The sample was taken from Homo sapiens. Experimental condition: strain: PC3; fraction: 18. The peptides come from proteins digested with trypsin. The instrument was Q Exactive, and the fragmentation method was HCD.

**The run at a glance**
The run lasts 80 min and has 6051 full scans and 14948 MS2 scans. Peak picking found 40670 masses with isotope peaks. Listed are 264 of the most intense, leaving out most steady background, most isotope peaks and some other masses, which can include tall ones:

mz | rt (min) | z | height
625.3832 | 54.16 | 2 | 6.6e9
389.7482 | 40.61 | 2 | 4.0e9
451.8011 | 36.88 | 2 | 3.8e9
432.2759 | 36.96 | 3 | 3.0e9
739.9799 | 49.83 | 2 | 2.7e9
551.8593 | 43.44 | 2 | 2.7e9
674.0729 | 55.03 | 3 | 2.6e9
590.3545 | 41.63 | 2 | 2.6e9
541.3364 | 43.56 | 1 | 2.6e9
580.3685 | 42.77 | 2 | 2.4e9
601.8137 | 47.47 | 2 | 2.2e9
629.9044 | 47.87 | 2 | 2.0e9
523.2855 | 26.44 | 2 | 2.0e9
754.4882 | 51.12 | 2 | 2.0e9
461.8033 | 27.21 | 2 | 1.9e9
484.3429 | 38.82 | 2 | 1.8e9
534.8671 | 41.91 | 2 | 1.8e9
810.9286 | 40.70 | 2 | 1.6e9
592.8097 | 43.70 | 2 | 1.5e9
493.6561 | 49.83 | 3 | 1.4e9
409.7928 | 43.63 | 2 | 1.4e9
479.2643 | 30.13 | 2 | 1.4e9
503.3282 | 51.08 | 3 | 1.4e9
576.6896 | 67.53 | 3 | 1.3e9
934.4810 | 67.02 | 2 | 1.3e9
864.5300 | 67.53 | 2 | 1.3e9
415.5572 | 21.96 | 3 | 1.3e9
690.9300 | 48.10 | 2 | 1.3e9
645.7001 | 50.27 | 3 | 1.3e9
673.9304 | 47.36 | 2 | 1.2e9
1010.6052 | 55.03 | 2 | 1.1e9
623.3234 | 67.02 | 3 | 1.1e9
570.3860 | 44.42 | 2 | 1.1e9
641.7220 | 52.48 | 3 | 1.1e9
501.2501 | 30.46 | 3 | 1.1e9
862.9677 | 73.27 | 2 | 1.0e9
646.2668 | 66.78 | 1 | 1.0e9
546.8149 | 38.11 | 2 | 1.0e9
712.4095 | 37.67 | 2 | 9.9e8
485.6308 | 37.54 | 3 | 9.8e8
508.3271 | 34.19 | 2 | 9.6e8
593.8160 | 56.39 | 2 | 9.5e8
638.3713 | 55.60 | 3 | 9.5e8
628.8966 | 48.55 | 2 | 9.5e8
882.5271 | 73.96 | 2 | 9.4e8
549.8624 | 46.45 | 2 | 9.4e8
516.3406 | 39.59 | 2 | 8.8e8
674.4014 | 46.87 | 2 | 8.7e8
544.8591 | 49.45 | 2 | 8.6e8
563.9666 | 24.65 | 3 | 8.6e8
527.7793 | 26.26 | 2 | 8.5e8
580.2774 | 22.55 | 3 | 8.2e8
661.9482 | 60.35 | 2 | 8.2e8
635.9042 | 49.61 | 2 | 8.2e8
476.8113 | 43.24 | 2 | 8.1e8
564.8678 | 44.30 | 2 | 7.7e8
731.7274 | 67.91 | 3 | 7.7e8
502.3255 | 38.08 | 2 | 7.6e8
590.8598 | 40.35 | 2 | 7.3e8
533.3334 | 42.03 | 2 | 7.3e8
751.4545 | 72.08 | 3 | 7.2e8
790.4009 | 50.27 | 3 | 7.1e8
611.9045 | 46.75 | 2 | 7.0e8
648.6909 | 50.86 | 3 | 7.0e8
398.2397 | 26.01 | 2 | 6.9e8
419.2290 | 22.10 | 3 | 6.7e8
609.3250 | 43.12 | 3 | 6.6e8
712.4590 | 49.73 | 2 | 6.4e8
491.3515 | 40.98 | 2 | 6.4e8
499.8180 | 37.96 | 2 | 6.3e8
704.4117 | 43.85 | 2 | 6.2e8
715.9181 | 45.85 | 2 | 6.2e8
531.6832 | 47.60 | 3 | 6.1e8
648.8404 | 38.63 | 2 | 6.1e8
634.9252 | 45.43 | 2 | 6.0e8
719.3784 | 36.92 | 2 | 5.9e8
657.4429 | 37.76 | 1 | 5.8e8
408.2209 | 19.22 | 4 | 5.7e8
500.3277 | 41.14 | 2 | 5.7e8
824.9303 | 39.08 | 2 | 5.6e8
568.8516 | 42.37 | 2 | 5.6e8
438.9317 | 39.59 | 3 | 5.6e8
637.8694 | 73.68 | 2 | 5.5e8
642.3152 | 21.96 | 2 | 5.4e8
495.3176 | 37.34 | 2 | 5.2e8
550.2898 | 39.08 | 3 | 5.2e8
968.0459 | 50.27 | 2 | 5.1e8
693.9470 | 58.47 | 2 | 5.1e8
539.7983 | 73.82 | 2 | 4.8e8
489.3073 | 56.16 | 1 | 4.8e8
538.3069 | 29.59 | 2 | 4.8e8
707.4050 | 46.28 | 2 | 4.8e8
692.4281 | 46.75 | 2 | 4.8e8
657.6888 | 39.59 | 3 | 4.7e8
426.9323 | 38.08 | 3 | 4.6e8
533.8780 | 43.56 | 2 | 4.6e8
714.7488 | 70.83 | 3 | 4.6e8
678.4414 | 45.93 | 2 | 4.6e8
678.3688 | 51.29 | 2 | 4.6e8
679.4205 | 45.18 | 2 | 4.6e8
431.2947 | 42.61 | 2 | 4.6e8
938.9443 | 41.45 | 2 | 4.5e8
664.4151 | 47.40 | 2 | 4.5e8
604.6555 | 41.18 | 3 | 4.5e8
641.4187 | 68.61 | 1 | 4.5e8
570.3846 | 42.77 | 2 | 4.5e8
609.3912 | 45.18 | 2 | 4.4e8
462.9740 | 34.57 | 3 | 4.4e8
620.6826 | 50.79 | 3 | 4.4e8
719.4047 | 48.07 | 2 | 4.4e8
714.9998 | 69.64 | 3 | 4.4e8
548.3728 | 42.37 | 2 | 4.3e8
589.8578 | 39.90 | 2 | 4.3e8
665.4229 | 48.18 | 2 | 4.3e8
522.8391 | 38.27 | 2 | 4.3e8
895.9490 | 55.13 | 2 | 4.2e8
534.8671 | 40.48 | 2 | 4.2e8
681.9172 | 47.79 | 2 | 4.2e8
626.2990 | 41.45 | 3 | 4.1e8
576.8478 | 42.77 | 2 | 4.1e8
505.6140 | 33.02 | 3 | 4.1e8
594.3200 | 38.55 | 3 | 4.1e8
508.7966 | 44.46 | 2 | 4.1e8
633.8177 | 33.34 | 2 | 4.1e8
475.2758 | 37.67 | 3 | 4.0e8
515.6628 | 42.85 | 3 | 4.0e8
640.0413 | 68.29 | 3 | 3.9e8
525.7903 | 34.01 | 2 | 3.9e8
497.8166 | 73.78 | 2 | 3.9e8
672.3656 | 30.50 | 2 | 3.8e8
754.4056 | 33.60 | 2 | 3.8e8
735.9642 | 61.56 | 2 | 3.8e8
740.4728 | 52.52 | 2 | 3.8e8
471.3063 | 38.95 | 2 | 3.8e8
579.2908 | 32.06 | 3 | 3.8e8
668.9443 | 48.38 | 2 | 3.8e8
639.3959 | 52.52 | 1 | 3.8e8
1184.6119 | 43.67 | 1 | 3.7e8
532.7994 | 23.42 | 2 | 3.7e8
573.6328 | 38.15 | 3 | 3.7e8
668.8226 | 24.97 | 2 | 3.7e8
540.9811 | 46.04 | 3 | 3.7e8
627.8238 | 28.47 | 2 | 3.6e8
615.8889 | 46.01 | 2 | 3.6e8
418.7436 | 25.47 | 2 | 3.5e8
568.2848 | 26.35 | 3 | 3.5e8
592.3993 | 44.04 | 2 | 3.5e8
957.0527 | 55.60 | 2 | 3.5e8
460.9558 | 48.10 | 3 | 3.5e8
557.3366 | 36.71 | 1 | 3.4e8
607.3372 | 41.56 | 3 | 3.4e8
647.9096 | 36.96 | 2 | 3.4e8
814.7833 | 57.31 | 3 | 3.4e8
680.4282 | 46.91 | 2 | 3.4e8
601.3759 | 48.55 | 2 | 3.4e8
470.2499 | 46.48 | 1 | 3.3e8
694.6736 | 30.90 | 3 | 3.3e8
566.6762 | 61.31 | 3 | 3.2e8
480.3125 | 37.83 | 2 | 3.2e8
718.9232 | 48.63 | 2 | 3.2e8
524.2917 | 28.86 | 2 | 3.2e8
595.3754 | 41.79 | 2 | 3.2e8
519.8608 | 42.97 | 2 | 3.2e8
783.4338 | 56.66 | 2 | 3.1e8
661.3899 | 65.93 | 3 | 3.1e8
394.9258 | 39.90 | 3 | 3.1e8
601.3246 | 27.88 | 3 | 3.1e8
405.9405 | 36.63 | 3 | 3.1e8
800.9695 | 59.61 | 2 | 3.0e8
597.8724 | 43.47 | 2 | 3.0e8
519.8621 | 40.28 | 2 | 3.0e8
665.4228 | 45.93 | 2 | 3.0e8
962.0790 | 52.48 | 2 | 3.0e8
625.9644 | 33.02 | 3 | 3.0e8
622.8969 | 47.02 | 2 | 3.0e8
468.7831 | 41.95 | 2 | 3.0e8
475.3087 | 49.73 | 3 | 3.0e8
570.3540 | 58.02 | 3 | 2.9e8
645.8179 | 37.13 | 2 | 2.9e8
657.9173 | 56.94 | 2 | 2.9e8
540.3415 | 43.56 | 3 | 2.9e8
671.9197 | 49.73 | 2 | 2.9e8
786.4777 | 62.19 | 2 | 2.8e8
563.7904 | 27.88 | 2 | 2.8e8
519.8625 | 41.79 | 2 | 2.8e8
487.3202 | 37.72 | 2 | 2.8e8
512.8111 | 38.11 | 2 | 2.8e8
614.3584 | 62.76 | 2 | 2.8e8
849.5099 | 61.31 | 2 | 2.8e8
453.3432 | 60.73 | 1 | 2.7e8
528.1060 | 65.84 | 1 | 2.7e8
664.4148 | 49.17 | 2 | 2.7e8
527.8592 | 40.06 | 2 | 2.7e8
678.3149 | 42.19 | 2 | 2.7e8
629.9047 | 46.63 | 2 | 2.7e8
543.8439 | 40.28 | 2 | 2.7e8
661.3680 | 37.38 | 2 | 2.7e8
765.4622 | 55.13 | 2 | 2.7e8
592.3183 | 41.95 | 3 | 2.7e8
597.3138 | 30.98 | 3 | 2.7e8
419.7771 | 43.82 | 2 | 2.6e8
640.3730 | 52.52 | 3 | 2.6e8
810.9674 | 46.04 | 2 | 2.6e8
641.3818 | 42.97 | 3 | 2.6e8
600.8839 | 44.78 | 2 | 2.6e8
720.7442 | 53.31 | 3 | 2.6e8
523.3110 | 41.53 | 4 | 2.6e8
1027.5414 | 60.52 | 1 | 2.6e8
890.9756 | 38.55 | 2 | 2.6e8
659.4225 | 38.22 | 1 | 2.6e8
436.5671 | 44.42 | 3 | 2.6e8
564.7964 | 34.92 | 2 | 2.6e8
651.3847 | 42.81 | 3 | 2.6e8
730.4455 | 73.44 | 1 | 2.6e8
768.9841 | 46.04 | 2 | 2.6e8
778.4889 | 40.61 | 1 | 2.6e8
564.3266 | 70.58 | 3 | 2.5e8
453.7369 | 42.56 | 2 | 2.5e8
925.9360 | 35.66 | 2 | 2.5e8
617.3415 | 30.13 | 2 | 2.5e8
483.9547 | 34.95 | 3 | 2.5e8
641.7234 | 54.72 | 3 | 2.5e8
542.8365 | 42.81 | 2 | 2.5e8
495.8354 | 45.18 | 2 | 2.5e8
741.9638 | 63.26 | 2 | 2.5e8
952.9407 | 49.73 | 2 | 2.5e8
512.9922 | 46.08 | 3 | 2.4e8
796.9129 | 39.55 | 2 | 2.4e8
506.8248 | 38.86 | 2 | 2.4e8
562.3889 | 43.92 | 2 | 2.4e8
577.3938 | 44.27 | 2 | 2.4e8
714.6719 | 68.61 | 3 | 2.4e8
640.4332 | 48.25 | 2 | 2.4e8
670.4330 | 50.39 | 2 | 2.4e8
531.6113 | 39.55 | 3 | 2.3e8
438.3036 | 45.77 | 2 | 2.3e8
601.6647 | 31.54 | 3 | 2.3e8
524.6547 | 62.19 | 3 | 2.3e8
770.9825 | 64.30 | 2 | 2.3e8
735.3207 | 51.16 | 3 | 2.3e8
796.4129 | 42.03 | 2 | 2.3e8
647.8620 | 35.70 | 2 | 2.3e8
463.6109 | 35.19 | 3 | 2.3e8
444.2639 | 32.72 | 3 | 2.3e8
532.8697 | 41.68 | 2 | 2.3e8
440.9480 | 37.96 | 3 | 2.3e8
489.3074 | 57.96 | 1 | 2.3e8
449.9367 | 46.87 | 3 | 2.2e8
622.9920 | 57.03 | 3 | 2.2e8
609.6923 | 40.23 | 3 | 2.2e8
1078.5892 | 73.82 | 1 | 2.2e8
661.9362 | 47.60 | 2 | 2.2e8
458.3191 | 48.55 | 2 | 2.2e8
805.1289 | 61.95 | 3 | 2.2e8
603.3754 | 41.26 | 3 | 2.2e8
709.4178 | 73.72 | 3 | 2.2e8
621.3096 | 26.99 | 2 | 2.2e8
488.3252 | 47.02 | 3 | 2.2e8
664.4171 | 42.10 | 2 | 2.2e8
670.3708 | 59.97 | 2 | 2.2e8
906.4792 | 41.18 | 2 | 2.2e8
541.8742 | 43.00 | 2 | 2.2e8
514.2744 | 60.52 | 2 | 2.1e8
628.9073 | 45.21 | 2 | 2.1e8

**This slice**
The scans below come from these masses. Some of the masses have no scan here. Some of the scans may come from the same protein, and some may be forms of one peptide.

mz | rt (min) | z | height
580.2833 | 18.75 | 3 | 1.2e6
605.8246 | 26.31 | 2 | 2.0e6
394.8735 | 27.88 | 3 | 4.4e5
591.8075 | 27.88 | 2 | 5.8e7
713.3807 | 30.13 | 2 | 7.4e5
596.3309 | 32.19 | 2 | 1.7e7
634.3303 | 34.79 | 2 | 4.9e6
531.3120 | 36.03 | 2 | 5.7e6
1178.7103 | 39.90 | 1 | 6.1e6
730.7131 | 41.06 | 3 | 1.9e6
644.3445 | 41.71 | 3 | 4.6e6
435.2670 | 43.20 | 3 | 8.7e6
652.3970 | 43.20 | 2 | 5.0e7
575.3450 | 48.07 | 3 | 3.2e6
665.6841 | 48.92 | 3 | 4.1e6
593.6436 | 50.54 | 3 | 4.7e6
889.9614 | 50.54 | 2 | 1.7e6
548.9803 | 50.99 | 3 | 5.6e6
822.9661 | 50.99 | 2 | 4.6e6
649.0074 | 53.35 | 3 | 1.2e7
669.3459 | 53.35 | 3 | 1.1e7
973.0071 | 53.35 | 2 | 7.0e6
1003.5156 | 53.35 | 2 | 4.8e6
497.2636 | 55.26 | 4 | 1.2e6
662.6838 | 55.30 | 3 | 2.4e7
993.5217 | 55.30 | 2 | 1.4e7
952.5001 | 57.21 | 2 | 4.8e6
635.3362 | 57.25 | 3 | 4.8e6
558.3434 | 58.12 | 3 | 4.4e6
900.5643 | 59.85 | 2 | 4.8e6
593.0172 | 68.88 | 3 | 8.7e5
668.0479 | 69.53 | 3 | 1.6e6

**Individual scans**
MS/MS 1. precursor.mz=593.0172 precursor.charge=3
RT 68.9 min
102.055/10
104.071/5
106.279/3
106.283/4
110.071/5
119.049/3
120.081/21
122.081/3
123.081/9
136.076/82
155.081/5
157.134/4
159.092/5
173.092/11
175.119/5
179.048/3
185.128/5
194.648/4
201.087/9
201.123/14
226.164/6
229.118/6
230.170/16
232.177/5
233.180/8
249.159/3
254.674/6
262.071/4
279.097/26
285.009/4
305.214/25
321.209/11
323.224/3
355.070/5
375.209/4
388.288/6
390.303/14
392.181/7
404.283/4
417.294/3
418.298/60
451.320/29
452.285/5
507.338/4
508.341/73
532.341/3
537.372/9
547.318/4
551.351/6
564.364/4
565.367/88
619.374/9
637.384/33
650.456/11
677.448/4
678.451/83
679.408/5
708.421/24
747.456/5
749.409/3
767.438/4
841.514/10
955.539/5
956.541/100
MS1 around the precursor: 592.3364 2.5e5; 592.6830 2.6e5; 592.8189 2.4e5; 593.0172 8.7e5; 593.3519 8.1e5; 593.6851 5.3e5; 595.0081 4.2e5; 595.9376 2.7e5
Suggested sequence: [+304.2071]-LFLYDIAEGK[+304.2071]
Chance of being right: 99%
Alternatives: none close
Fragment matches:
451.32,y1
226.16,y1++
508.34,y2
254.67,y2++
637.38,y3
708.42,y4
418.30,b1
565.37,b2
678.45,b3
841.51,b4
956.54,b5
619.37,y3-H2O
390.30,a1
537.37,a2
650.46,a3
157.13,IA-CO internal
173.09,AE-CO internal
185.13,IA internal
201.09,AE internal
201.12,DI-CO internal
229.12,DI internal
279.10,YD internal
392.18,LYD internal
102.06,imm(E)
120.08,imm(F)
136.08,imm(Y)
305.21,whole tag

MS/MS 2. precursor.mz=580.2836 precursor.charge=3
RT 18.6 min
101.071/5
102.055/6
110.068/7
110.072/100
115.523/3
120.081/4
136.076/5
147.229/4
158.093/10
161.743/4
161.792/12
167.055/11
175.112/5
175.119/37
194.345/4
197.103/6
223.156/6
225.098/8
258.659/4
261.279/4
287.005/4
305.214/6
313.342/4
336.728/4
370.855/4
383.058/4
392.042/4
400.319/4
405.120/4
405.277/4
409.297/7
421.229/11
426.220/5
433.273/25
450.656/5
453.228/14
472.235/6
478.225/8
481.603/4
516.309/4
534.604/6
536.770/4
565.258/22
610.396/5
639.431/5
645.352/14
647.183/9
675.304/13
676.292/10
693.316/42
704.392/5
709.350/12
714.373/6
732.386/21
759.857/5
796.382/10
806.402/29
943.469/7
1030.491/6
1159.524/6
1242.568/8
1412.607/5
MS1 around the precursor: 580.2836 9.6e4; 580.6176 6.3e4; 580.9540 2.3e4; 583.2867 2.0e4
Suggested sequence: [+304.2071]-QM[+15.9949]ESHIQSTSDR
Chance of being right: 99%
Alternatives: none close
Fragment matches:
175.12,y1
478.23,y4
565.26,y5
693.32,y6
806.40,y7
943.47,y8
472.24,y8++
1030.49,y9
1159.52,y10
433.27,b1
709.35,b3
796.38,b4
158.09,y1-NH3
675.30,y6-H2O
676.29,y6-NH3
1242.57,y11-CH4SO
516.31,b2-CH4SO
645.35,b3-CH4SO
732.39,b4-CH4SO
405.28,a1
197.10,SH-CO internal
225.10,SH internal
101.07,imm(Q)
102.06,imm(E)
110.07,imm(H)
305.21,whole tag

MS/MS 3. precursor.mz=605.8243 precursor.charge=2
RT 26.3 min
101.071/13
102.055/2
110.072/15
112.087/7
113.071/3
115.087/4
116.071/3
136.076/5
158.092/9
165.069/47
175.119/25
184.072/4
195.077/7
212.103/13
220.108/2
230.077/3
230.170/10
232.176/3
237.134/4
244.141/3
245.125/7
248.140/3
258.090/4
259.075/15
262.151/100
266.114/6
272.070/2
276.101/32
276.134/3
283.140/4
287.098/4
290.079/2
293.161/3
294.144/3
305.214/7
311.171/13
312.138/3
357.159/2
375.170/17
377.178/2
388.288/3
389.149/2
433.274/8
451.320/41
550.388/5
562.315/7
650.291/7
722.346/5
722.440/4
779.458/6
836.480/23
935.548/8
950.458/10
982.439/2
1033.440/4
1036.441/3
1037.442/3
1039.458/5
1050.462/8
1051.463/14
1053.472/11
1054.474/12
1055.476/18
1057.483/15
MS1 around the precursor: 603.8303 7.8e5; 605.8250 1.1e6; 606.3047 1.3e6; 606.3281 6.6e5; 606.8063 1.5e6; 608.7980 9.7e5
Suggested sequence: M[+15.9949]QVGGDGVK[+304.2071]
Chance of being right: 99%
Alternatives: none close
Fragment matches:
451.32,y1
550.39,y2
722.44,y4
779.46,y5
836.48,y6
935.55,y7
276.10,b2
375.17,b3
212.10,b2-CH4SO
258.09,b2-H2O
259.08,b2-NH3
311.17,b3-CH4SO
357.16,b3-H2O
230.08,GGD internal
287.10,GGDG internal
101.07,imm(Q)
305.21,whole tag

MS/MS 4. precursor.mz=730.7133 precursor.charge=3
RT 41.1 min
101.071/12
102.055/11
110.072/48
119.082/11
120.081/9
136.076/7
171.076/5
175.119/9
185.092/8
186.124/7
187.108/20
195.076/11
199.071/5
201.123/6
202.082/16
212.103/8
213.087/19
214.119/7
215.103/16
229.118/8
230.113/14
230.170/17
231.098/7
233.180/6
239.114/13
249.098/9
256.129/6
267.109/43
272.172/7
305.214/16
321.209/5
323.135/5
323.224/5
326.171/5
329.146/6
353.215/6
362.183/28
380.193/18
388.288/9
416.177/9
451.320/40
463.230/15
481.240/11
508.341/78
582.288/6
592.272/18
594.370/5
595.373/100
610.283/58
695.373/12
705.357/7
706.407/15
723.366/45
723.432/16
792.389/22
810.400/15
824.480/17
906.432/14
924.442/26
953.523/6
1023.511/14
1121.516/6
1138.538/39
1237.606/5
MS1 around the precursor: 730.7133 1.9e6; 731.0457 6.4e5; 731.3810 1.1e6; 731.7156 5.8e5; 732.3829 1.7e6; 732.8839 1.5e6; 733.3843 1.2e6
Suggested sequence: HELTEISNVDVETQSGK[+304.2071]
Chance of being right: 99%
Alternatives: none close
Fragment matches:
451.32,y1
508.34,y2
595.37,y3
723.43,y4
824.48,y5
953.52,y6
267.11,b2
380.19,b3
481.24,b4
610.28,b5
723.37,b6
810.40,b7
924.44,b8
1023.51,b9
1138.54,b10
1237.61,b11
706.41,y4-NH3
353.22,y4-H2O++
249.10,b2-H2O
463.23,b4-H2O
592.27,b5-H2O
705.36,b6-H2O
792.39,b7-H2O
906.43,b8-H2O
1121.52,b10-NH3
239.11,a2
582.29,a5
695.37,a6
186.12,NV-CO internal
187.11,VD-CO internal
201.12,IS internal
202.08,SN internal
212.10,TQ-H2O internal
213.09,TE-H2O internal
214.12,NV internal
215.10,VD internal
229.12,VE internal
230.11,TQ internal
231.10,TE internal
329.15,NVD internal
416.18,SNVD internal
101.07,imm(Q)
102.06,imm(E)
110.07,imm(H)
305.21,whole tag

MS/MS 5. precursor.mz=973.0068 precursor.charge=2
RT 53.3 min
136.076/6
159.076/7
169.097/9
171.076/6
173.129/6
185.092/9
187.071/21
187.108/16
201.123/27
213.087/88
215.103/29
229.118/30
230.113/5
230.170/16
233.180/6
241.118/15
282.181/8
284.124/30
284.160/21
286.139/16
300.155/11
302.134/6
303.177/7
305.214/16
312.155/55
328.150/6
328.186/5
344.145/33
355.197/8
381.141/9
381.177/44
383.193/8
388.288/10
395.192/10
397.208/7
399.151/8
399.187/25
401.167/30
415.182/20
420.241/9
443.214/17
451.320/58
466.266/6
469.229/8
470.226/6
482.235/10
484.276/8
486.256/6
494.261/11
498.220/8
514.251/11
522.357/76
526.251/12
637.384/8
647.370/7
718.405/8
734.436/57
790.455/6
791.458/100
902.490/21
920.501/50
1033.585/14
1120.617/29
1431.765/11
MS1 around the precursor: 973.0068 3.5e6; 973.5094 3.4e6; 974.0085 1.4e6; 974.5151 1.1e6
Suggested sequence: VDIDAPDVSIEGPDAK[+304.2071]
Chance of being right: 99%
Alternatives: none close
Fragment matches:
451.32,y1
522.36,y2
637.38,y3
734.44,y4
791.46,y5
920.50,y6
1033.59,y7
1120.62,y8
1431.77,y11
215.10,b2
328.19,b3
443.21,b4
514.25,b5
902.49,y6-H2O
187.11,a2
486.26,a5
159.08,DA-CO internal
169.10,AP internal
173.13,SI-CO internal
185.09,PD-CO internal
187.07,DA internal
201.12,SI internal
213.09,PD internal
229.12,DI internal
284.12,DAP internal
300.16,IDA internal
302.13,DVS internal
312.16,PDV internal
344.15,DID internal
383.19,APDV internal
397.21,IDAP internal
399.15,DAPD internal
399.19,PDVS internal
415.18,DIDA internal
305.21,whole tag

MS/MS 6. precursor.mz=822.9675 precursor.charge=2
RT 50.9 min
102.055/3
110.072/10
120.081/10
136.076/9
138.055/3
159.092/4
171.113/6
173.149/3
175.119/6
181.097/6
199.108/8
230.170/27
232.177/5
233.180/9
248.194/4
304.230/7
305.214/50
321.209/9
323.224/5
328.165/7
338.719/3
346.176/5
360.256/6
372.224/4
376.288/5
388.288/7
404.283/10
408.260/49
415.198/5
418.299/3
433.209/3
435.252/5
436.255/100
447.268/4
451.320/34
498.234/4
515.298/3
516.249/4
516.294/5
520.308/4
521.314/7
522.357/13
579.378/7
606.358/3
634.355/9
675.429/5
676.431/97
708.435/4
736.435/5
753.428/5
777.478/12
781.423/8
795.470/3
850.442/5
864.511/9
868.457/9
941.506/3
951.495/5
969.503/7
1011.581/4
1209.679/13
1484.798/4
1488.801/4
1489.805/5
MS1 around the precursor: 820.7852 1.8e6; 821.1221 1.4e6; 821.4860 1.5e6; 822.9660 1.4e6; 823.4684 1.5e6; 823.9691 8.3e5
Suggested sequence: [+304.2071]-MPTFSTPGAK[+304.2071]
Chance of being right: 99%
Alternatives: none close
Fragment matches:
451.32,y1
522.36,y2
579.38,y3
676.43,y4
777.48,y5
864.51,y6
1011.58,y7
1209.68,y9
436.26,b1
634.36,b3
781.42,b4
868.46,b5
969.50,b6
515.30,b2-H2O
850.44,b5-H2O
951.50,b6-H2O
408.26,a1
606.36,a3
753.43,a4
941.51,a6
171.11,PT-CO internal
181.10,PT-H2O internal
199.11,PT internal
328.17,PTF-H2O internal
346.18,PTF internal
433.21,PTFS internal
120.08,imm(F)
305.21,whole tag

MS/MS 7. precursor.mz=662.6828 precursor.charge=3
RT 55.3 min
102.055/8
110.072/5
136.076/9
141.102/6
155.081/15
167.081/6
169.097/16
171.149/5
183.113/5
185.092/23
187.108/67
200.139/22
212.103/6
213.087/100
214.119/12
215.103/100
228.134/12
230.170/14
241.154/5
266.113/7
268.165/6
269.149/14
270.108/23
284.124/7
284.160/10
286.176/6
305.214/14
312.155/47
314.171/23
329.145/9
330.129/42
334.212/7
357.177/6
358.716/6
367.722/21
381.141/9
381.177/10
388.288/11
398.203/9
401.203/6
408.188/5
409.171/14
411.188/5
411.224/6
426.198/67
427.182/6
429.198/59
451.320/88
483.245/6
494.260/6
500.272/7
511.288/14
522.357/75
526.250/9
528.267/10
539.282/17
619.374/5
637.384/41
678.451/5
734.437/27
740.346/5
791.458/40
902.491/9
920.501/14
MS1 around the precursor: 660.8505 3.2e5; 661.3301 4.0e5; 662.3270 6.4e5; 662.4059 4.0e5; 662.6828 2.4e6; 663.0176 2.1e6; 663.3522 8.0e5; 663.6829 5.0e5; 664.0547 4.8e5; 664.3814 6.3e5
Suggested sequence: VDVDVPDVNIEGPDAK[+304.2071]
Chance of being right: 99%
Alternatives: none close
Fragment matches:
451.32,y1
522.36,y2
637.38,y3
734.44,y4
367.72,y4++
791.46,y5
920.50,y6
215.10,b2
314.17,b3
429.20,b4
528.27,b5
740.35,b7
619.37,y3-H2O
358.72,y4-H2O++
902.49,y6-H2O
411.19,b4-H2O
187.11,a2
286.18,a3
401.20,a4
500.27,a5
155.08,GP internal
185.09,PD-CO internal
200.14,NI-CO internal
213.09,PD internal
214.12,VN internal
228.13,NI internal
266.11,EGP-H2O internal
270.11,GPD internal
284.12,EGP internal
312.16,DVP internal
329.15,DVN internal
330.13,DVD internal
357.18,NIE internal
411.22,VDVP internal
426.20,PDVN internal
427.18,DVPD internal
539.28,PDVNI internal
102.06,imm(E)
305.21,whole tag

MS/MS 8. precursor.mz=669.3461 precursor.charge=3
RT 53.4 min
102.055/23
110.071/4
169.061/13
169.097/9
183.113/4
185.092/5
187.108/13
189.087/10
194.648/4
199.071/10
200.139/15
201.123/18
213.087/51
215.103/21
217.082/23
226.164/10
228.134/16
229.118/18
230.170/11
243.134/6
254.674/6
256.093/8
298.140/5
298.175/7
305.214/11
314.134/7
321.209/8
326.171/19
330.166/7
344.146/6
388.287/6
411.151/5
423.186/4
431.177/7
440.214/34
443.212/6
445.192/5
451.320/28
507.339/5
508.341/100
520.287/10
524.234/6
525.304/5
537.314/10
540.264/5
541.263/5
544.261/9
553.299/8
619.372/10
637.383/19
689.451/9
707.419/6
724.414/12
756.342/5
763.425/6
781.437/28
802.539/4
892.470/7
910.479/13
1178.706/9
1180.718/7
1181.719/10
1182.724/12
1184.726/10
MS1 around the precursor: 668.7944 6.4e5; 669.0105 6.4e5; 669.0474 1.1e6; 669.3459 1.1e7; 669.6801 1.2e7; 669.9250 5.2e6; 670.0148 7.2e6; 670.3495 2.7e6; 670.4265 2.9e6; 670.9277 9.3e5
Suggested sequence: VDIDTPDINIEGSEGK[+304.2071]
Chance of being right: 99%
Alternatives: none close
Fragment matches:
451.32,y1
226.16,y1++
508.34,y2
254.67,y2++
637.38,y3
724.41,y4
781.44,y5
910.48,y6
215.10,b2
443.21,b4
544.26,b5
756.34,b7
619.37,y3-H2O
763.43,y5-H2O
892.47,y6-H2O
187.11,a2
314.13,DTP internal
326.17,PDI internal
330.17,IDT internal
344.15,DID internal
440.21,PDIN internal
445.19,DIDT internal
553.30,PDINI internal
102.06,imm(E)
305.21,whole tag

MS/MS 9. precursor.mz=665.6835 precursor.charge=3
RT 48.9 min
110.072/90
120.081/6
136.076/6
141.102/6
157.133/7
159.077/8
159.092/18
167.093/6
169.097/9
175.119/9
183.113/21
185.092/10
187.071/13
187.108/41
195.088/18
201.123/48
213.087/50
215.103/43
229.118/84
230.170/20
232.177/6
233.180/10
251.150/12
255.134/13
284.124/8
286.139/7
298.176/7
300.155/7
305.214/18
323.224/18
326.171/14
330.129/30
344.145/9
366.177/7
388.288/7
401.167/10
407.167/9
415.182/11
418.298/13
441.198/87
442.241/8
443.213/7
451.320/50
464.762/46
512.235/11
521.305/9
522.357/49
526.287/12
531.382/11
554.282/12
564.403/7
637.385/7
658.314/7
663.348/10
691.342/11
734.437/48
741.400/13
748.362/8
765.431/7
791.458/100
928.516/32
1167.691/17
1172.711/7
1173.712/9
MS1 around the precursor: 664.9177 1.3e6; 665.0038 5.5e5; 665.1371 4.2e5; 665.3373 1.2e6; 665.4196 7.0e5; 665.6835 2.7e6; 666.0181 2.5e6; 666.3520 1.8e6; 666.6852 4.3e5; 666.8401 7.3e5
Suggested sequence: IDVDAPDIDIHGPDAK[+304.2071]
Chance of being right: 99%
Alternatives: none close
Fragment matches:
451.32,y1
522.36,y2
637.39,y3
734.44,y4
791.46,y5
928.52,y6
464.76,y6++
521.31,y7++
741.40,y11++
229.12,b2
443.21,b4
201.12,a2
141.10,AP-CO internal
159.08,DA-CO internal
167.09,HG-CO internal
169.10,AP internal
185.09,PD-CO internal
187.07,DA internal
187.11,DV-CO internal
195.09,HG internal
213.09,PD internal
215.10,DV internal
251.15,IH internal
284.12,DAP internal
286.14,VDA internal
326.17,PDI internal
330.13,DVD internal
344.15,DID internal
366.18,DIH internal
401.17,DVDA internal
407.17,HGPD internal
441.20,PDID internal
554.28,PDIDI internal
691.34,PDIDIH internal
110.07,imm(H)
305.21,whole tag

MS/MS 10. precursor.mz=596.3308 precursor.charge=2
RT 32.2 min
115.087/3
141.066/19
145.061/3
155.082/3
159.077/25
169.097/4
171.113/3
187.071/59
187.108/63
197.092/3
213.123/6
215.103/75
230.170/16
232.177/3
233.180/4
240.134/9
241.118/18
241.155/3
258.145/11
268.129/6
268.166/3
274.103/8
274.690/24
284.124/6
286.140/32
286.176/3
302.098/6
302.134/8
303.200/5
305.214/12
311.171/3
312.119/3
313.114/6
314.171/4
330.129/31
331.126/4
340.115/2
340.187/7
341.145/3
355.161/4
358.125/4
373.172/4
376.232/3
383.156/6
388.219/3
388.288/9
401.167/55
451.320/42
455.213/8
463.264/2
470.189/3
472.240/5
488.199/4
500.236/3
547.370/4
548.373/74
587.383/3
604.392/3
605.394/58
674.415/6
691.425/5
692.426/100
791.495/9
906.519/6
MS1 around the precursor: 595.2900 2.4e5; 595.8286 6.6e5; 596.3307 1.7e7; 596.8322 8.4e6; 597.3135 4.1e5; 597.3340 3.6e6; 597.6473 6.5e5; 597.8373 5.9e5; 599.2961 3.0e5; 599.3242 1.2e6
Suggested sequence: ADVDVSGPK[+304.2071]
Chance of being right: 99%
Alternatives: none close
Fragment matches:
451.32,y1
548.37,y2
605.39,y3
692.43,y4
791.50,y5
906.52,y6
187.07,b2
286.14,b3
401.17,b4
500.24,b5
587.38,y3-H2O
674.42,y4-H2O
268.13,b3-H2O
383.16,b4-H2O
159.08,a2
258.15,a3
373.17,a4
472.24,a5
145.06,SG internal
155.08,GP internal
169.10,VS-H2O internal
187.11,VS internal
215.10,DV internal
284.12,DVS-H2O internal
302.13,DVS internal
314.17,VDV internal
330.13,DVD internal
305.21,whole tag

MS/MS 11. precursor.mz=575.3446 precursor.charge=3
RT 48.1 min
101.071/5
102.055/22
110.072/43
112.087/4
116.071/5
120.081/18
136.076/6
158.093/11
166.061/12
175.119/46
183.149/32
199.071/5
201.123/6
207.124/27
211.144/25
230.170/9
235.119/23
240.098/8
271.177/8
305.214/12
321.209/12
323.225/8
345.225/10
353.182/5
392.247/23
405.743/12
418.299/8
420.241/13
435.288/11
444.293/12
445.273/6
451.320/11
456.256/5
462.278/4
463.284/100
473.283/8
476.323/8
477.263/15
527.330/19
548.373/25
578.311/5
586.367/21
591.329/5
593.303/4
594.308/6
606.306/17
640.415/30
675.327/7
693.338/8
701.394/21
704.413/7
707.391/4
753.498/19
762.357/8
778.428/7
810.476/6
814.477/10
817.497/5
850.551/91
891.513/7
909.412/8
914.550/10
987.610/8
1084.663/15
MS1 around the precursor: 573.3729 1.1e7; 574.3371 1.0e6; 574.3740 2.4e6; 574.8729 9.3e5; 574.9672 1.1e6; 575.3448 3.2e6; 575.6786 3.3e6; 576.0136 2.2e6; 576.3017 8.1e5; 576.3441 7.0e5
Suggested sequence: [+304.2071]-SAIPHPLIM[+15.9949]GVIR
Chance of being right: 99%
Alternatives: none close
Fragment matches:
175.12,y1
444.29,y4
591.33,y5
704.41,y6
817.50,y7
914.55,y8
392.25,b1
463.28,b2
810.48,b5
405.74,b5++
158.09,y1-NH3
271.18,y2-NH3
527.33,y5-CH4SO
640.42,y6-CH4SO
753.50,y7-CH4SO
850.55,y8-CH4SO
987.61,y9-CH4SO
1084.66,y10-CH4SO
445.27,b2-H2O
435.29,a2
548.37,a3
110.07,imm(H)
112.09,imm(R-NH3)
305.21,whole tag

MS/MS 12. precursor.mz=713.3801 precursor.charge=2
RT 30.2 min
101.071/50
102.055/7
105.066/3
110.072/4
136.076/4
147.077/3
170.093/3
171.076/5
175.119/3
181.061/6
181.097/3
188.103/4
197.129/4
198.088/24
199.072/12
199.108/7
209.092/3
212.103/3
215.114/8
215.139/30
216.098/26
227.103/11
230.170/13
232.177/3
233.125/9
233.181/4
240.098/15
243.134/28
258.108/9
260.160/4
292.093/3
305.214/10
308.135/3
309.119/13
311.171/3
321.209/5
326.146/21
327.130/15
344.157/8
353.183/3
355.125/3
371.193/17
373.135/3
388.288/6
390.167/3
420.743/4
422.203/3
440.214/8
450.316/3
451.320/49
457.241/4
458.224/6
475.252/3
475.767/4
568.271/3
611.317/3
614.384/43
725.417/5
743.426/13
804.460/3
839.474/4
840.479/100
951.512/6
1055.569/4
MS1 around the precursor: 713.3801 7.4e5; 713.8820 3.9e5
Suggested sequence: LEQSQPEYK[+304.2071]
Chance of being right: 99%
Alternatives: none close
Fragment matches:
451.32,y1
614.38,y2
743.43,y3
840.48,y4
420.74,y4++
1055.57,y6
243.13,b2
371.19,b3
458.22,b4
725.42,y3-H2O
951.51,y5-NH3
475.77,y5-H2O++
353.18,b3-H2O
440.21,b4-H2O
568.27,b5-H2O
215.14,a2
188.10,QS-CO internal
198.09,QS-H2O internal
199.11,PE-CO internal
209.09,PE-H2O internal
216.10,QS internal
227.10,PE internal
240.10,EQ-H2O internal
258.11,EQ internal
326.15,QSQ-H2O internal
344.16,QSQ internal
390.17,PEY internal
101.07,imm(Q)
102.06,imm(E)
136.08,imm(Y)
305.21,whole tag

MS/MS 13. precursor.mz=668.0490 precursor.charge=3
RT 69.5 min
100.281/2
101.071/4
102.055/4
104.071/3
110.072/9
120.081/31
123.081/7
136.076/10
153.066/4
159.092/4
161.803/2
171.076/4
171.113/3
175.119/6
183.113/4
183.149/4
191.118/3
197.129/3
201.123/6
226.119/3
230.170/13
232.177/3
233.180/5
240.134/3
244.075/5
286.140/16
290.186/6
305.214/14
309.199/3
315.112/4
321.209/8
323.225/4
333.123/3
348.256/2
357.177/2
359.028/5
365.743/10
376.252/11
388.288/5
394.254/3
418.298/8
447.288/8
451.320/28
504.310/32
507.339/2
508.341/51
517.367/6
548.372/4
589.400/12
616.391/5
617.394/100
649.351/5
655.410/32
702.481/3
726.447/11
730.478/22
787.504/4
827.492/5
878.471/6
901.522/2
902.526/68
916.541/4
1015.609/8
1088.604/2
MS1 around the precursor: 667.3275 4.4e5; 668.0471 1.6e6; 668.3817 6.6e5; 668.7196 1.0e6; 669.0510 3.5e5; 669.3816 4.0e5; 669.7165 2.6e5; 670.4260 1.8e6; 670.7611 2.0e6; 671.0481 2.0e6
Suggested sequence: [+304.2071]-AAGLIGDLC[+57.0215]TAFGK[+304.2071]
Chance of being right: 99%
Alternatives: none close
Fragment matches:
451.32,y1
508.34,y2
655.41,y3
726.45,y4
827.49,y5
376.25,b1
447.29,b2
504.31,b3
617.39,b4
730.48,b5
787.50,b6
902.53,b7
1015.61,b8
348.26,a1
589.40,a4
702.48,a5
171.11,GL internal
286.14,IGD internal
315.11,C[+57.0215]TA-H2O internal
333.12,C[+57.0215]TA internal
120.08,imm(F)
305.21,whole tag

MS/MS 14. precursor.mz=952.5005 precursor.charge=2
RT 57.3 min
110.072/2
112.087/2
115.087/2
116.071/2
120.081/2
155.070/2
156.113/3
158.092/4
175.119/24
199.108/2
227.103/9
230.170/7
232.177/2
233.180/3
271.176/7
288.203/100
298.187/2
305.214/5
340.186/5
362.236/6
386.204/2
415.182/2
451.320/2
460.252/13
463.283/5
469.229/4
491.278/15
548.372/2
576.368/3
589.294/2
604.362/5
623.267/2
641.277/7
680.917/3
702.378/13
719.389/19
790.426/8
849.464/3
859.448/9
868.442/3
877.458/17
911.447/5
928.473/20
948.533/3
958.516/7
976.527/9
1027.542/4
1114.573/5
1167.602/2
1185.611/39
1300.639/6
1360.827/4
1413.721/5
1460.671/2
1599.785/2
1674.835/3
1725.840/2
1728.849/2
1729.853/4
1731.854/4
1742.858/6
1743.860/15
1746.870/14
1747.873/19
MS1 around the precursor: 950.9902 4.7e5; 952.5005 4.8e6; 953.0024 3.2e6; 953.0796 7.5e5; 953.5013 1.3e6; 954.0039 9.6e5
Suggested sequence: [+304.2071]-GEIDASVPELEGDLR
Chance of being right: 99%
Alternatives: none close
Fragment matches:
175.12,y1
288.20,y2
460.25,y4
589.29,y5
702.38,y6
928.47,y8
1027.54,y9
1114.57,y10
1185.61,y11
1300.64,y12
1413.72,y13
362.24,b1
491.28,b2
604.36,b3
719.39,b4
790.43,b5
877.46,b6
976.53,b7
158.09,y1-NH3
271.18,y2-NH3
386.20,y3-NH3
911.45,y8-NH3
1167.60,y11-H2O
859.45,b6-H2O
958.52,b7-H2O
463.28,a2
576.37,a3
849.46,a6
948.53,a7
199.11,PE-CO internal
227.10,PE internal
340.19,PEL internal
415.18,LEGD internal
469.23,PELE internal
641.28,PELEGD internal
112.09,imm(R-NH3)
305.21,whole tag

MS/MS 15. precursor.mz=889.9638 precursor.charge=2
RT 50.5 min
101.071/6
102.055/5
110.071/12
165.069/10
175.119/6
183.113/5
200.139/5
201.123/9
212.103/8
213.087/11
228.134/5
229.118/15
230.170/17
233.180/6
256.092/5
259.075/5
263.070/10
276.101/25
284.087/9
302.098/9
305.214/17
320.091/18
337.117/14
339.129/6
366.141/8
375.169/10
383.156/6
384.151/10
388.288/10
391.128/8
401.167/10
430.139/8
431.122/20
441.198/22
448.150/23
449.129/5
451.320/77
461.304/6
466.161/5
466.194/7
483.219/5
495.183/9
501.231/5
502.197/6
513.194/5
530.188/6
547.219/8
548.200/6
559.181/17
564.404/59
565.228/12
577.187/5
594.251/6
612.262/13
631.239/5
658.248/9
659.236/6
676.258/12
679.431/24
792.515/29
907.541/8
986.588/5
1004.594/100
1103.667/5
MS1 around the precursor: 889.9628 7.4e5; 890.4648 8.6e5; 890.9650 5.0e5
Suggested sequence: VEGDM[+15.9949]QVPDLDIK[+304.2071]
Chance of being right: 99%
Alternatives: none close
Fragment matches:
451.32,y1
564.40,y2
679.43,y3
792.52,y4
907.54,y5
1004.59,y6
1103.67,y7
229.12,b2
401.17,b4
548.20,b5
676.26,b6
986.59,y6-H2O
383.16,b4-H2O
530.19,b5-H2O
612.26,b6-CH4SO
658.25,b6-H2O
659.24,b6-NH3
201.12,a2
200.14,QV-CO internal
213.09,PD internal
228.13,QV internal
263.07,DM[+15.9949] internal
276.10,M[+15.9949]Q internal
284.09,EGD-H2O internal
302.10,EGD internal
320.09,GDM[+15.9949] internal
375.17,M[+15.9949]QV internal
391.13,DM[+15.9949]Q internal
441.20,PDLD internal
448.15,GDM[+15.9949]Q internal
101.07,imm(Q)
102.06,imm(E)
305.21,whole tag

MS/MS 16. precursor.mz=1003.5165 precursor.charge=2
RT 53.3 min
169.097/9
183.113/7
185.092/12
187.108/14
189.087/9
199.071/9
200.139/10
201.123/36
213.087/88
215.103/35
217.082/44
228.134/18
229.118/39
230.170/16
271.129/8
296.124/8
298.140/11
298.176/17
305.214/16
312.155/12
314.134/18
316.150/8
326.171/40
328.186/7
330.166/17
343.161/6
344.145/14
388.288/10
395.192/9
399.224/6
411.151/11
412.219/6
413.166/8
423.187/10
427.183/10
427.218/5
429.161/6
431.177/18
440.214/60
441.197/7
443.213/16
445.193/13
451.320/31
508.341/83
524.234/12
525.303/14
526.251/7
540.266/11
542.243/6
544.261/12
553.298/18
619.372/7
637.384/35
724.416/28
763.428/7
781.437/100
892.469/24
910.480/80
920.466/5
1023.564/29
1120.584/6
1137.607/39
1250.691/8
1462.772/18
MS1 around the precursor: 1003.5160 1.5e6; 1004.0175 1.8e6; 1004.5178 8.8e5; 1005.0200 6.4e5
Same neutral mass as scan 8, at another charge and at about the same time. Recurring here: that scan's b4, b5, y1, y2, y3, y4, y5 and y6.
Suggested sequence: VDIDTPDINIEGSEGK[+304.2071]
Chance of being right: 99%
Alternatives: none close
Fragment matches:
451.32,y1
508.34,y2
637.38,y3
724.42,y4
781.44,y5
910.48,y6
1023.56,y7
1137.61,y8
1250.69,y9
1462.77,y11
215.10,b2
328.19,b3
443.21,b4
544.26,b5
619.37,y3-H2O
763.43,y5-H2O
892.47,y6-H2O
1120.58,y8-NH3
526.25,b5-H2O
187.11,a2
185.09,PD-CO internal
189.09,DT-CO internal
199.07,DT-H2O internal
200.14,IN-CO internal
201.12,DI-CO internal
213.09,PD internal
217.08,DT internal
228.13,IN internal
229.12,DI internal
296.12,DTP-H2O internal
312.16,IDT-H2O internal
314.13,DTP internal
326.17,PDI internal
330.17,IDT internal
343.16,DIN internal
344.15,DID internal
427.22,IDTP internal
429.16,DTPD internal
440.21,PDIN internal
445.19,DIDT internal
553.30,PDINI internal
305.21,whole tag

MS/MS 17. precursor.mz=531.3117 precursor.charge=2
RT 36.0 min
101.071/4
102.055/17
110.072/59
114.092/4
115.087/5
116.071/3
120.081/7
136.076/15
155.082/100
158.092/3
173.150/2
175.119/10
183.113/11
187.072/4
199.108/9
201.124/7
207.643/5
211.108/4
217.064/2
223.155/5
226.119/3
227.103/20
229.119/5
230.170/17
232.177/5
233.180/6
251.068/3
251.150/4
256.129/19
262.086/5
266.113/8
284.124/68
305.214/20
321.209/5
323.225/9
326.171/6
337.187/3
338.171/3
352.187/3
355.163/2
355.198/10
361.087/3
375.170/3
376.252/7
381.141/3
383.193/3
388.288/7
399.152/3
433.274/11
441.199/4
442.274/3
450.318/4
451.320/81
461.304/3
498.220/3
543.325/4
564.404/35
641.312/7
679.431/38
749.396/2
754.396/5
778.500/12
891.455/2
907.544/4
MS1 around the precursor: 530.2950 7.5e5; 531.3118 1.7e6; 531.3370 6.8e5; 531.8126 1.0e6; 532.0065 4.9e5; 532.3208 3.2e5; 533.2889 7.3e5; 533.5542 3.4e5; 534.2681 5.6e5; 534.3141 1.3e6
Suggested sequence: GPEVDIK[+304.2071]
Chance of being right: 45%
Alternatives: GPEVDLK[+304.2071], 45%
I/L variants: identical fragment masses.
Fragment matches for the leading candidate:
451.32,y1
564.40,y2
679.43,y3
778.50,y4
907.54,y5
155.08,b2
284.12,b3
383.19,b4
498.22,b5
266.11,b3-H2O
256.13,a3
355.20,a4
199.11,PE-CO internal
201.12,EV-CO internal
211.11,EV-H2O internal
227.10,PE internal
229.12,EV internal
326.17,PEV internal
441.20,PEVD internal
102.06,imm(E)
305.21,whole tag

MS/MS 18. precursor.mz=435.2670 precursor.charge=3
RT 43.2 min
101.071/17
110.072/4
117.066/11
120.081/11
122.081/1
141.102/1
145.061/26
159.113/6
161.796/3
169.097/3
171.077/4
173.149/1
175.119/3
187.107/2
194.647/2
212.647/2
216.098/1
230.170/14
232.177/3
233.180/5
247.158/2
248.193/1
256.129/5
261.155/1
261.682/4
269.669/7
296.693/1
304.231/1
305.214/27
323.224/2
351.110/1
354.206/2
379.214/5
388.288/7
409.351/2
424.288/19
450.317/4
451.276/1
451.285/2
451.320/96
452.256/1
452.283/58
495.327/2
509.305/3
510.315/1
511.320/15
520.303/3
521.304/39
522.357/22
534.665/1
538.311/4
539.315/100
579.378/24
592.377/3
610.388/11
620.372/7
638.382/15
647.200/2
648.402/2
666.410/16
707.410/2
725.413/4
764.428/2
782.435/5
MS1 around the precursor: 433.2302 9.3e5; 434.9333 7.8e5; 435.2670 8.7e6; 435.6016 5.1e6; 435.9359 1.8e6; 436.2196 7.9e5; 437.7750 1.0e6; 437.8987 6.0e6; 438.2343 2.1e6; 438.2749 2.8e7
Suggested sequence: [+304.2071]-FSVSGAK[+304.2071]
Chance of being right: 99%
Alternatives: none close
Fragment matches:
451.32,y1
522.36,y2
261.68,y2++
579.38,y3
666.41,y4
452.28,b1
539.32,b2
638.38,b3
725.41,b4
782.44,b5
648.40,y4-H2O
521.30,b2-H2O
620.37,b3-H2O
707.41,b4-H2O
764.43,b5-H2O
424.29,a1
511.32,a2
610.39,a3
117.07,SG-CO internal
145.06,SG internal
159.11,SV-CO internal
169.10,SV-H2O internal
187.11,SV internal
216.10,SGA internal
120.08,imm(F)
305.21,whole tag

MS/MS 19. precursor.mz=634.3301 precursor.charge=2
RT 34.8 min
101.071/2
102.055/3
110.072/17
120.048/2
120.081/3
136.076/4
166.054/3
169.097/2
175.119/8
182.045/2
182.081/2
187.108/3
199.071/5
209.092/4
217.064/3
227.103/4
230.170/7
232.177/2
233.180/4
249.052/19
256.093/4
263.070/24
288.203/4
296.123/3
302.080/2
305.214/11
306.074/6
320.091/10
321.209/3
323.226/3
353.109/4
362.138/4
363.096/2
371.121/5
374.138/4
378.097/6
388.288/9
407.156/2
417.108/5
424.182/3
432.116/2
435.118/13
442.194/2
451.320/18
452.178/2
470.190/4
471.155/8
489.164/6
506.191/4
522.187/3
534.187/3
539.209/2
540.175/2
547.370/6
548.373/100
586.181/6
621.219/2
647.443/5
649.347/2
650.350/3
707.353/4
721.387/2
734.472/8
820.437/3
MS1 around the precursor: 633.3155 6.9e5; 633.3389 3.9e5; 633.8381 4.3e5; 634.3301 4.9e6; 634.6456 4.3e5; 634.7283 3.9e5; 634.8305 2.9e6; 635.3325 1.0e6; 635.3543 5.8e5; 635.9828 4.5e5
Suggested sequence: GDM[+15.9949]DVSVPK[+304.2071]
Chance of being right: 99%
Alternatives: none close
Fragment matches:
451.32,y1
548.37,y2
647.44,y3
734.47,y4
320.09,b3
435.12,b4
534.19,b5
621.22,b6
256.09,b3-CH4SO
302.08,b3-H2O
371.12,b4-CH4SO
417.11,b4-H2O
470.19,b5-CH4SO
506.19,a5
362.14,M[+15.9949]DV internal
378.10,DM[+15.9949]D internal
305.21,whole tag

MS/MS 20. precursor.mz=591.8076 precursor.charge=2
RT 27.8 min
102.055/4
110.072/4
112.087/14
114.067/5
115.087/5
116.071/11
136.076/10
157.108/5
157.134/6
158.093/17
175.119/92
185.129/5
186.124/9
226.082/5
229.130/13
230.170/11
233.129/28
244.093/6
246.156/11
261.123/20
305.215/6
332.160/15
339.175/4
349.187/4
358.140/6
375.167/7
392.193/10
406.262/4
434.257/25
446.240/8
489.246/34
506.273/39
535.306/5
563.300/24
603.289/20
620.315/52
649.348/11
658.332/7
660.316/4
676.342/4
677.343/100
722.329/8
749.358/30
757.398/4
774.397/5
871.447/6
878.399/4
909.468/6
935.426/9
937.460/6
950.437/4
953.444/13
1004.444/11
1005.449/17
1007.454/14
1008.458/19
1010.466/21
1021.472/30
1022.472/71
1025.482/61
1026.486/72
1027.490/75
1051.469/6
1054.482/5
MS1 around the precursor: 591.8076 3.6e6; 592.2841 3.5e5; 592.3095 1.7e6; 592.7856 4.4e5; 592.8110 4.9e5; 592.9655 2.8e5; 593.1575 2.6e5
Suggested sequence: [+304.2071]-EENPYAR
Chance of being right: 99%
Alternatives: none close
Fragment matches:
175.12,y1
246.16,y2
506.27,y4
620.32,y5
749.36,y6
434.26,b1
563.30,b2
677.34,b3
774.40,b4
937.46,b5
157.11,y1-H2O
158.09,y1-NH3
229.13,y2-NH3
392.19,y3-NH3
489.25,y4-NH3
603.29,y5-NH3
660.32,b3-NH3
406.26,a1
535.31,a2
649.35,a3
909.47,a5
226.08,EN-H2O internal
233.13,PY-CO internal
244.09,EN internal
261.12,PY internal
332.16,PYA internal
375.17,NPY internal
102.06,imm(E)
112.09,imm(R-NH3)
136.08,imm(Y)
305.22,whole tag

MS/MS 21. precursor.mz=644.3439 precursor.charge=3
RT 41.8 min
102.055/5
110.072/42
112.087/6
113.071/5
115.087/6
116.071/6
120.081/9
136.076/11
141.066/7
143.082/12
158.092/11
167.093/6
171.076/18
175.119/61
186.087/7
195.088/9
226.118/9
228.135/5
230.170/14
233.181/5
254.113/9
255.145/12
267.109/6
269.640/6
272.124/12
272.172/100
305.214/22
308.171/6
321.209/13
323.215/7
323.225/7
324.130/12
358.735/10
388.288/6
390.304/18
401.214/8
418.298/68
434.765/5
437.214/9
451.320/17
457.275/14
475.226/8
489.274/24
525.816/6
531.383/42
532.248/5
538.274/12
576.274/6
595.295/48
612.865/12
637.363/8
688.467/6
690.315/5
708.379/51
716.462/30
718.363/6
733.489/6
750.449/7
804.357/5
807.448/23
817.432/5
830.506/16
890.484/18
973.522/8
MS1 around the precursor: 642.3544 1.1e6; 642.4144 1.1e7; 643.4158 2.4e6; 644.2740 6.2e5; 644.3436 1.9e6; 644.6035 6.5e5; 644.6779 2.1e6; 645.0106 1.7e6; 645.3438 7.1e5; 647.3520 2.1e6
Suggested sequence: [+304.2071]-LINANM[+15.9949]M[+15.9949]VLGHEPR
Chance of being right: 99%
Alternatives: none close
Fragment matches:
175.12,y1
272.17,y2
401.21,y3
538.27,y4
269.64,y4++
595.30,y5
708.38,y6
807.45,y7
418.30,b1
531.38,b2
716.46,b4
830.51,b5
158.09,y1-NH3
255.15,y2-NH3
890.48,y8-CH4SO
390.30,a1
688.47,a4
167.09,GH-CO internal
186.09,NA internal
195.09,GH internal
228.14,IN internal
267.11,HE internal
308.17,LGH internal
324.13,GHE internal
437.21,LGHE internal
102.06,imm(E)
110.07,imm(H)
112.09,imm(R-NH3)
305.21,whole tag

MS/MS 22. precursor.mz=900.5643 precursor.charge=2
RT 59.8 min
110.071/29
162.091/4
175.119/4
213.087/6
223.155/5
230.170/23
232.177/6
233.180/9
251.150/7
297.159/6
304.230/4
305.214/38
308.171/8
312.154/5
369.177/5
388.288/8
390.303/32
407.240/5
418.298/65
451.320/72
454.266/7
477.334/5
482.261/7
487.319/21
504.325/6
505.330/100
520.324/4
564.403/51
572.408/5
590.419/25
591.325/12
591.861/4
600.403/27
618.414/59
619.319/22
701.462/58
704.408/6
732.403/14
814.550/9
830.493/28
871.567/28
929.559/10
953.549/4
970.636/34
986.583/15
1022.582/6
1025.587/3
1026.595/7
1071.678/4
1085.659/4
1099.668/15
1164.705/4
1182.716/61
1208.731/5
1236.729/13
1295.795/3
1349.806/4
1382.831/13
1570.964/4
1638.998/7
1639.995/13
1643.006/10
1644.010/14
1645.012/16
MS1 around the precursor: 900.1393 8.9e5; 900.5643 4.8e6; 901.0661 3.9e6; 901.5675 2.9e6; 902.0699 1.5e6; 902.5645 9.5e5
Suggested sequence: [+304.2071]-ISIPDVGLHLK[+304.2071]
Chance of being right: 99%
Alternatives: none close
Fragment matches:
451.32,y1
564.40,y2
701.46,y3
814.55,y4
871.57,y5
970.64,y6
1085.66,y7
1182.72,y8
591.86,y8++
1295.80,y9
1382.83,y10
418.30,b1
505.33,b2
618.41,b3
830.49,b5
929.56,b6
986.58,b7
1099.67,b8
1236.73,b9
1349.81,b10
1164.71,y8-H2O
487.32,b2-H2O
600.40,b3-H2O
390.30,a1
477.33,a2
590.42,a3
1071.68,a8
1208.73,a9
213.09,PD internal
223.16,LH-CO internal
251.15,LH internal
308.17,GLH internal
312.15,PDV internal
369.18,PDVG internal
407.24,VGLH internal
482.26,PDVGL internal
619.32,PDVGLH internal
110.07,imm(H)
305.21,whole tag

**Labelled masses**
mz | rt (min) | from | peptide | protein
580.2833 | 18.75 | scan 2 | [+304.2071]-QM[+15.9949]ESHIQSTSDR | KPNB1
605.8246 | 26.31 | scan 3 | M[+15.9949]QVGGDGVK[+304.2071] | AHNAK
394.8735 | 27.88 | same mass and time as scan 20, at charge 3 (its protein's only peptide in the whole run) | [+304.2071]-EENPYAR | PTTG1IP (rests on one peptide)
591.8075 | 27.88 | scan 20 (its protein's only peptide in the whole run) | [+304.2071]-EENPYAR | PTTG1IP (rests on one peptide)
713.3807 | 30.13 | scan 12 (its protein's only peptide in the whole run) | LEQSQPEYK[+304.2071] | CDR2L (rests on one peptide)
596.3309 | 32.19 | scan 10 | ADVDVSGPK[+304.2071] | AHNAK
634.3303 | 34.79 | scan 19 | GDM[+15.9949]DVSVPK[+304.2071] | AHNAK
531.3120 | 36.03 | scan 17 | GPEVDIK[+304.2071] (I or L uncertain) | AHNAK
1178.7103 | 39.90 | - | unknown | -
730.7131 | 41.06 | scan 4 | HELTEISNVDVETQSGK[+304.2071] | AHNAK
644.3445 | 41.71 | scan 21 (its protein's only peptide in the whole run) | [+304.2071]-LINANM[+15.9949]M[+15.9949]VLGHEPR | PSMD14 (rests on one peptide)
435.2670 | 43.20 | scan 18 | [+304.2071]-FSVSGAK[+304.2071] | AHNAK
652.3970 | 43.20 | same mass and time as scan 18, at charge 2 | [+304.2071]-FSVSGAK[+304.2071] | AHNAK
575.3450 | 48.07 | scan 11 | [+304.2071]-SAIPHPLIM[+15.9949]GVIR | COPS2
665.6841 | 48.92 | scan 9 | IDVDAPDIDIHGPDAK[+304.2071] | AHNAK
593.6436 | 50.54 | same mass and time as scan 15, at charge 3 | VEGDM[+15.9949]QVPDLDIK[+304.2071] | AHNAK
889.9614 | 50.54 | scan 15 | VEGDM[+15.9949]QVPDLDIK[+304.2071] | AHNAK
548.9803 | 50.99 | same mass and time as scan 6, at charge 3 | [+304.2071]-MPTFSTPGAK[+304.2071] | AHNAK
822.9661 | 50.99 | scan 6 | [+304.2071]-MPTFSTPGAK[+304.2071] | AHNAK
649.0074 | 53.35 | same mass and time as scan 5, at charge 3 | VDIDAPDVSIEGPDAK[+304.2071] | AHNAK
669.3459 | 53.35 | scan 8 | VDIDTPDINIEGSEGK[+304.2071] | AHNAK
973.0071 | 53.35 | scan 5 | VDIDAPDVSIEGPDAK[+304.2071] | AHNAK
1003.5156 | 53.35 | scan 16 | VDIDTPDINIEGSEGK[+304.2071] | AHNAK
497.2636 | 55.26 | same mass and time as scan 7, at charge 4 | VDVDVPDVNIEGPDAK[+304.2071] | AHNAK
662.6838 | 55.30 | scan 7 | VDVDVPDVNIEGPDAK[+304.2071] | AHNAK
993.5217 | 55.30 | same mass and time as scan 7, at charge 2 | VDVDVPDVNIEGPDAK[+304.2071] | AHNAK
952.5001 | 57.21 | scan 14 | [+304.2071]-GEIDASVPELEGDLR | AHNAK
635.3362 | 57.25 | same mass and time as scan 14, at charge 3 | [+304.2071]-GEIDASVPELEGDLR | AHNAK
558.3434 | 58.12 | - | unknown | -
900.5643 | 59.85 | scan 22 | [+304.2071]-ISIPDVGLHLK[+304.2071] | AHNAK
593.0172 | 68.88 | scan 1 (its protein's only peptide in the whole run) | [+304.2071]-LFLYDIAEGK[+304.2071] | CDC42BPA (rests on one peptide)
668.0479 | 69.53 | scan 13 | [+304.2071]-AAGLIGDLC[+57.0215]TAFGK[+304.2071] | KPNB1

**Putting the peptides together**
- Scans 2 and 13: 2 peptides of Importin subunit beta-1 (KPNB1, Q14974). These scans cover residues 563-574 and 818-831 of its 876 residues.
- Scans 3, 4, 5, 6, 7, 8, 9, 10, 14, 15, 16, 17, 18, 19 and 22: 14 peptides of Neuroblast differentiation-associated protein AHNAK (AHNAK, Q09666). These scans cover residues 187-203, 439-445, 633-642, 1409-1417, 1451-1461, 1669-1677, 1797-1811, 2610-2616, 3186-3201, 3260-3275, 3712-3727, 3898-3910, 4352-4367 and 5338-5346 of its 5890 residues.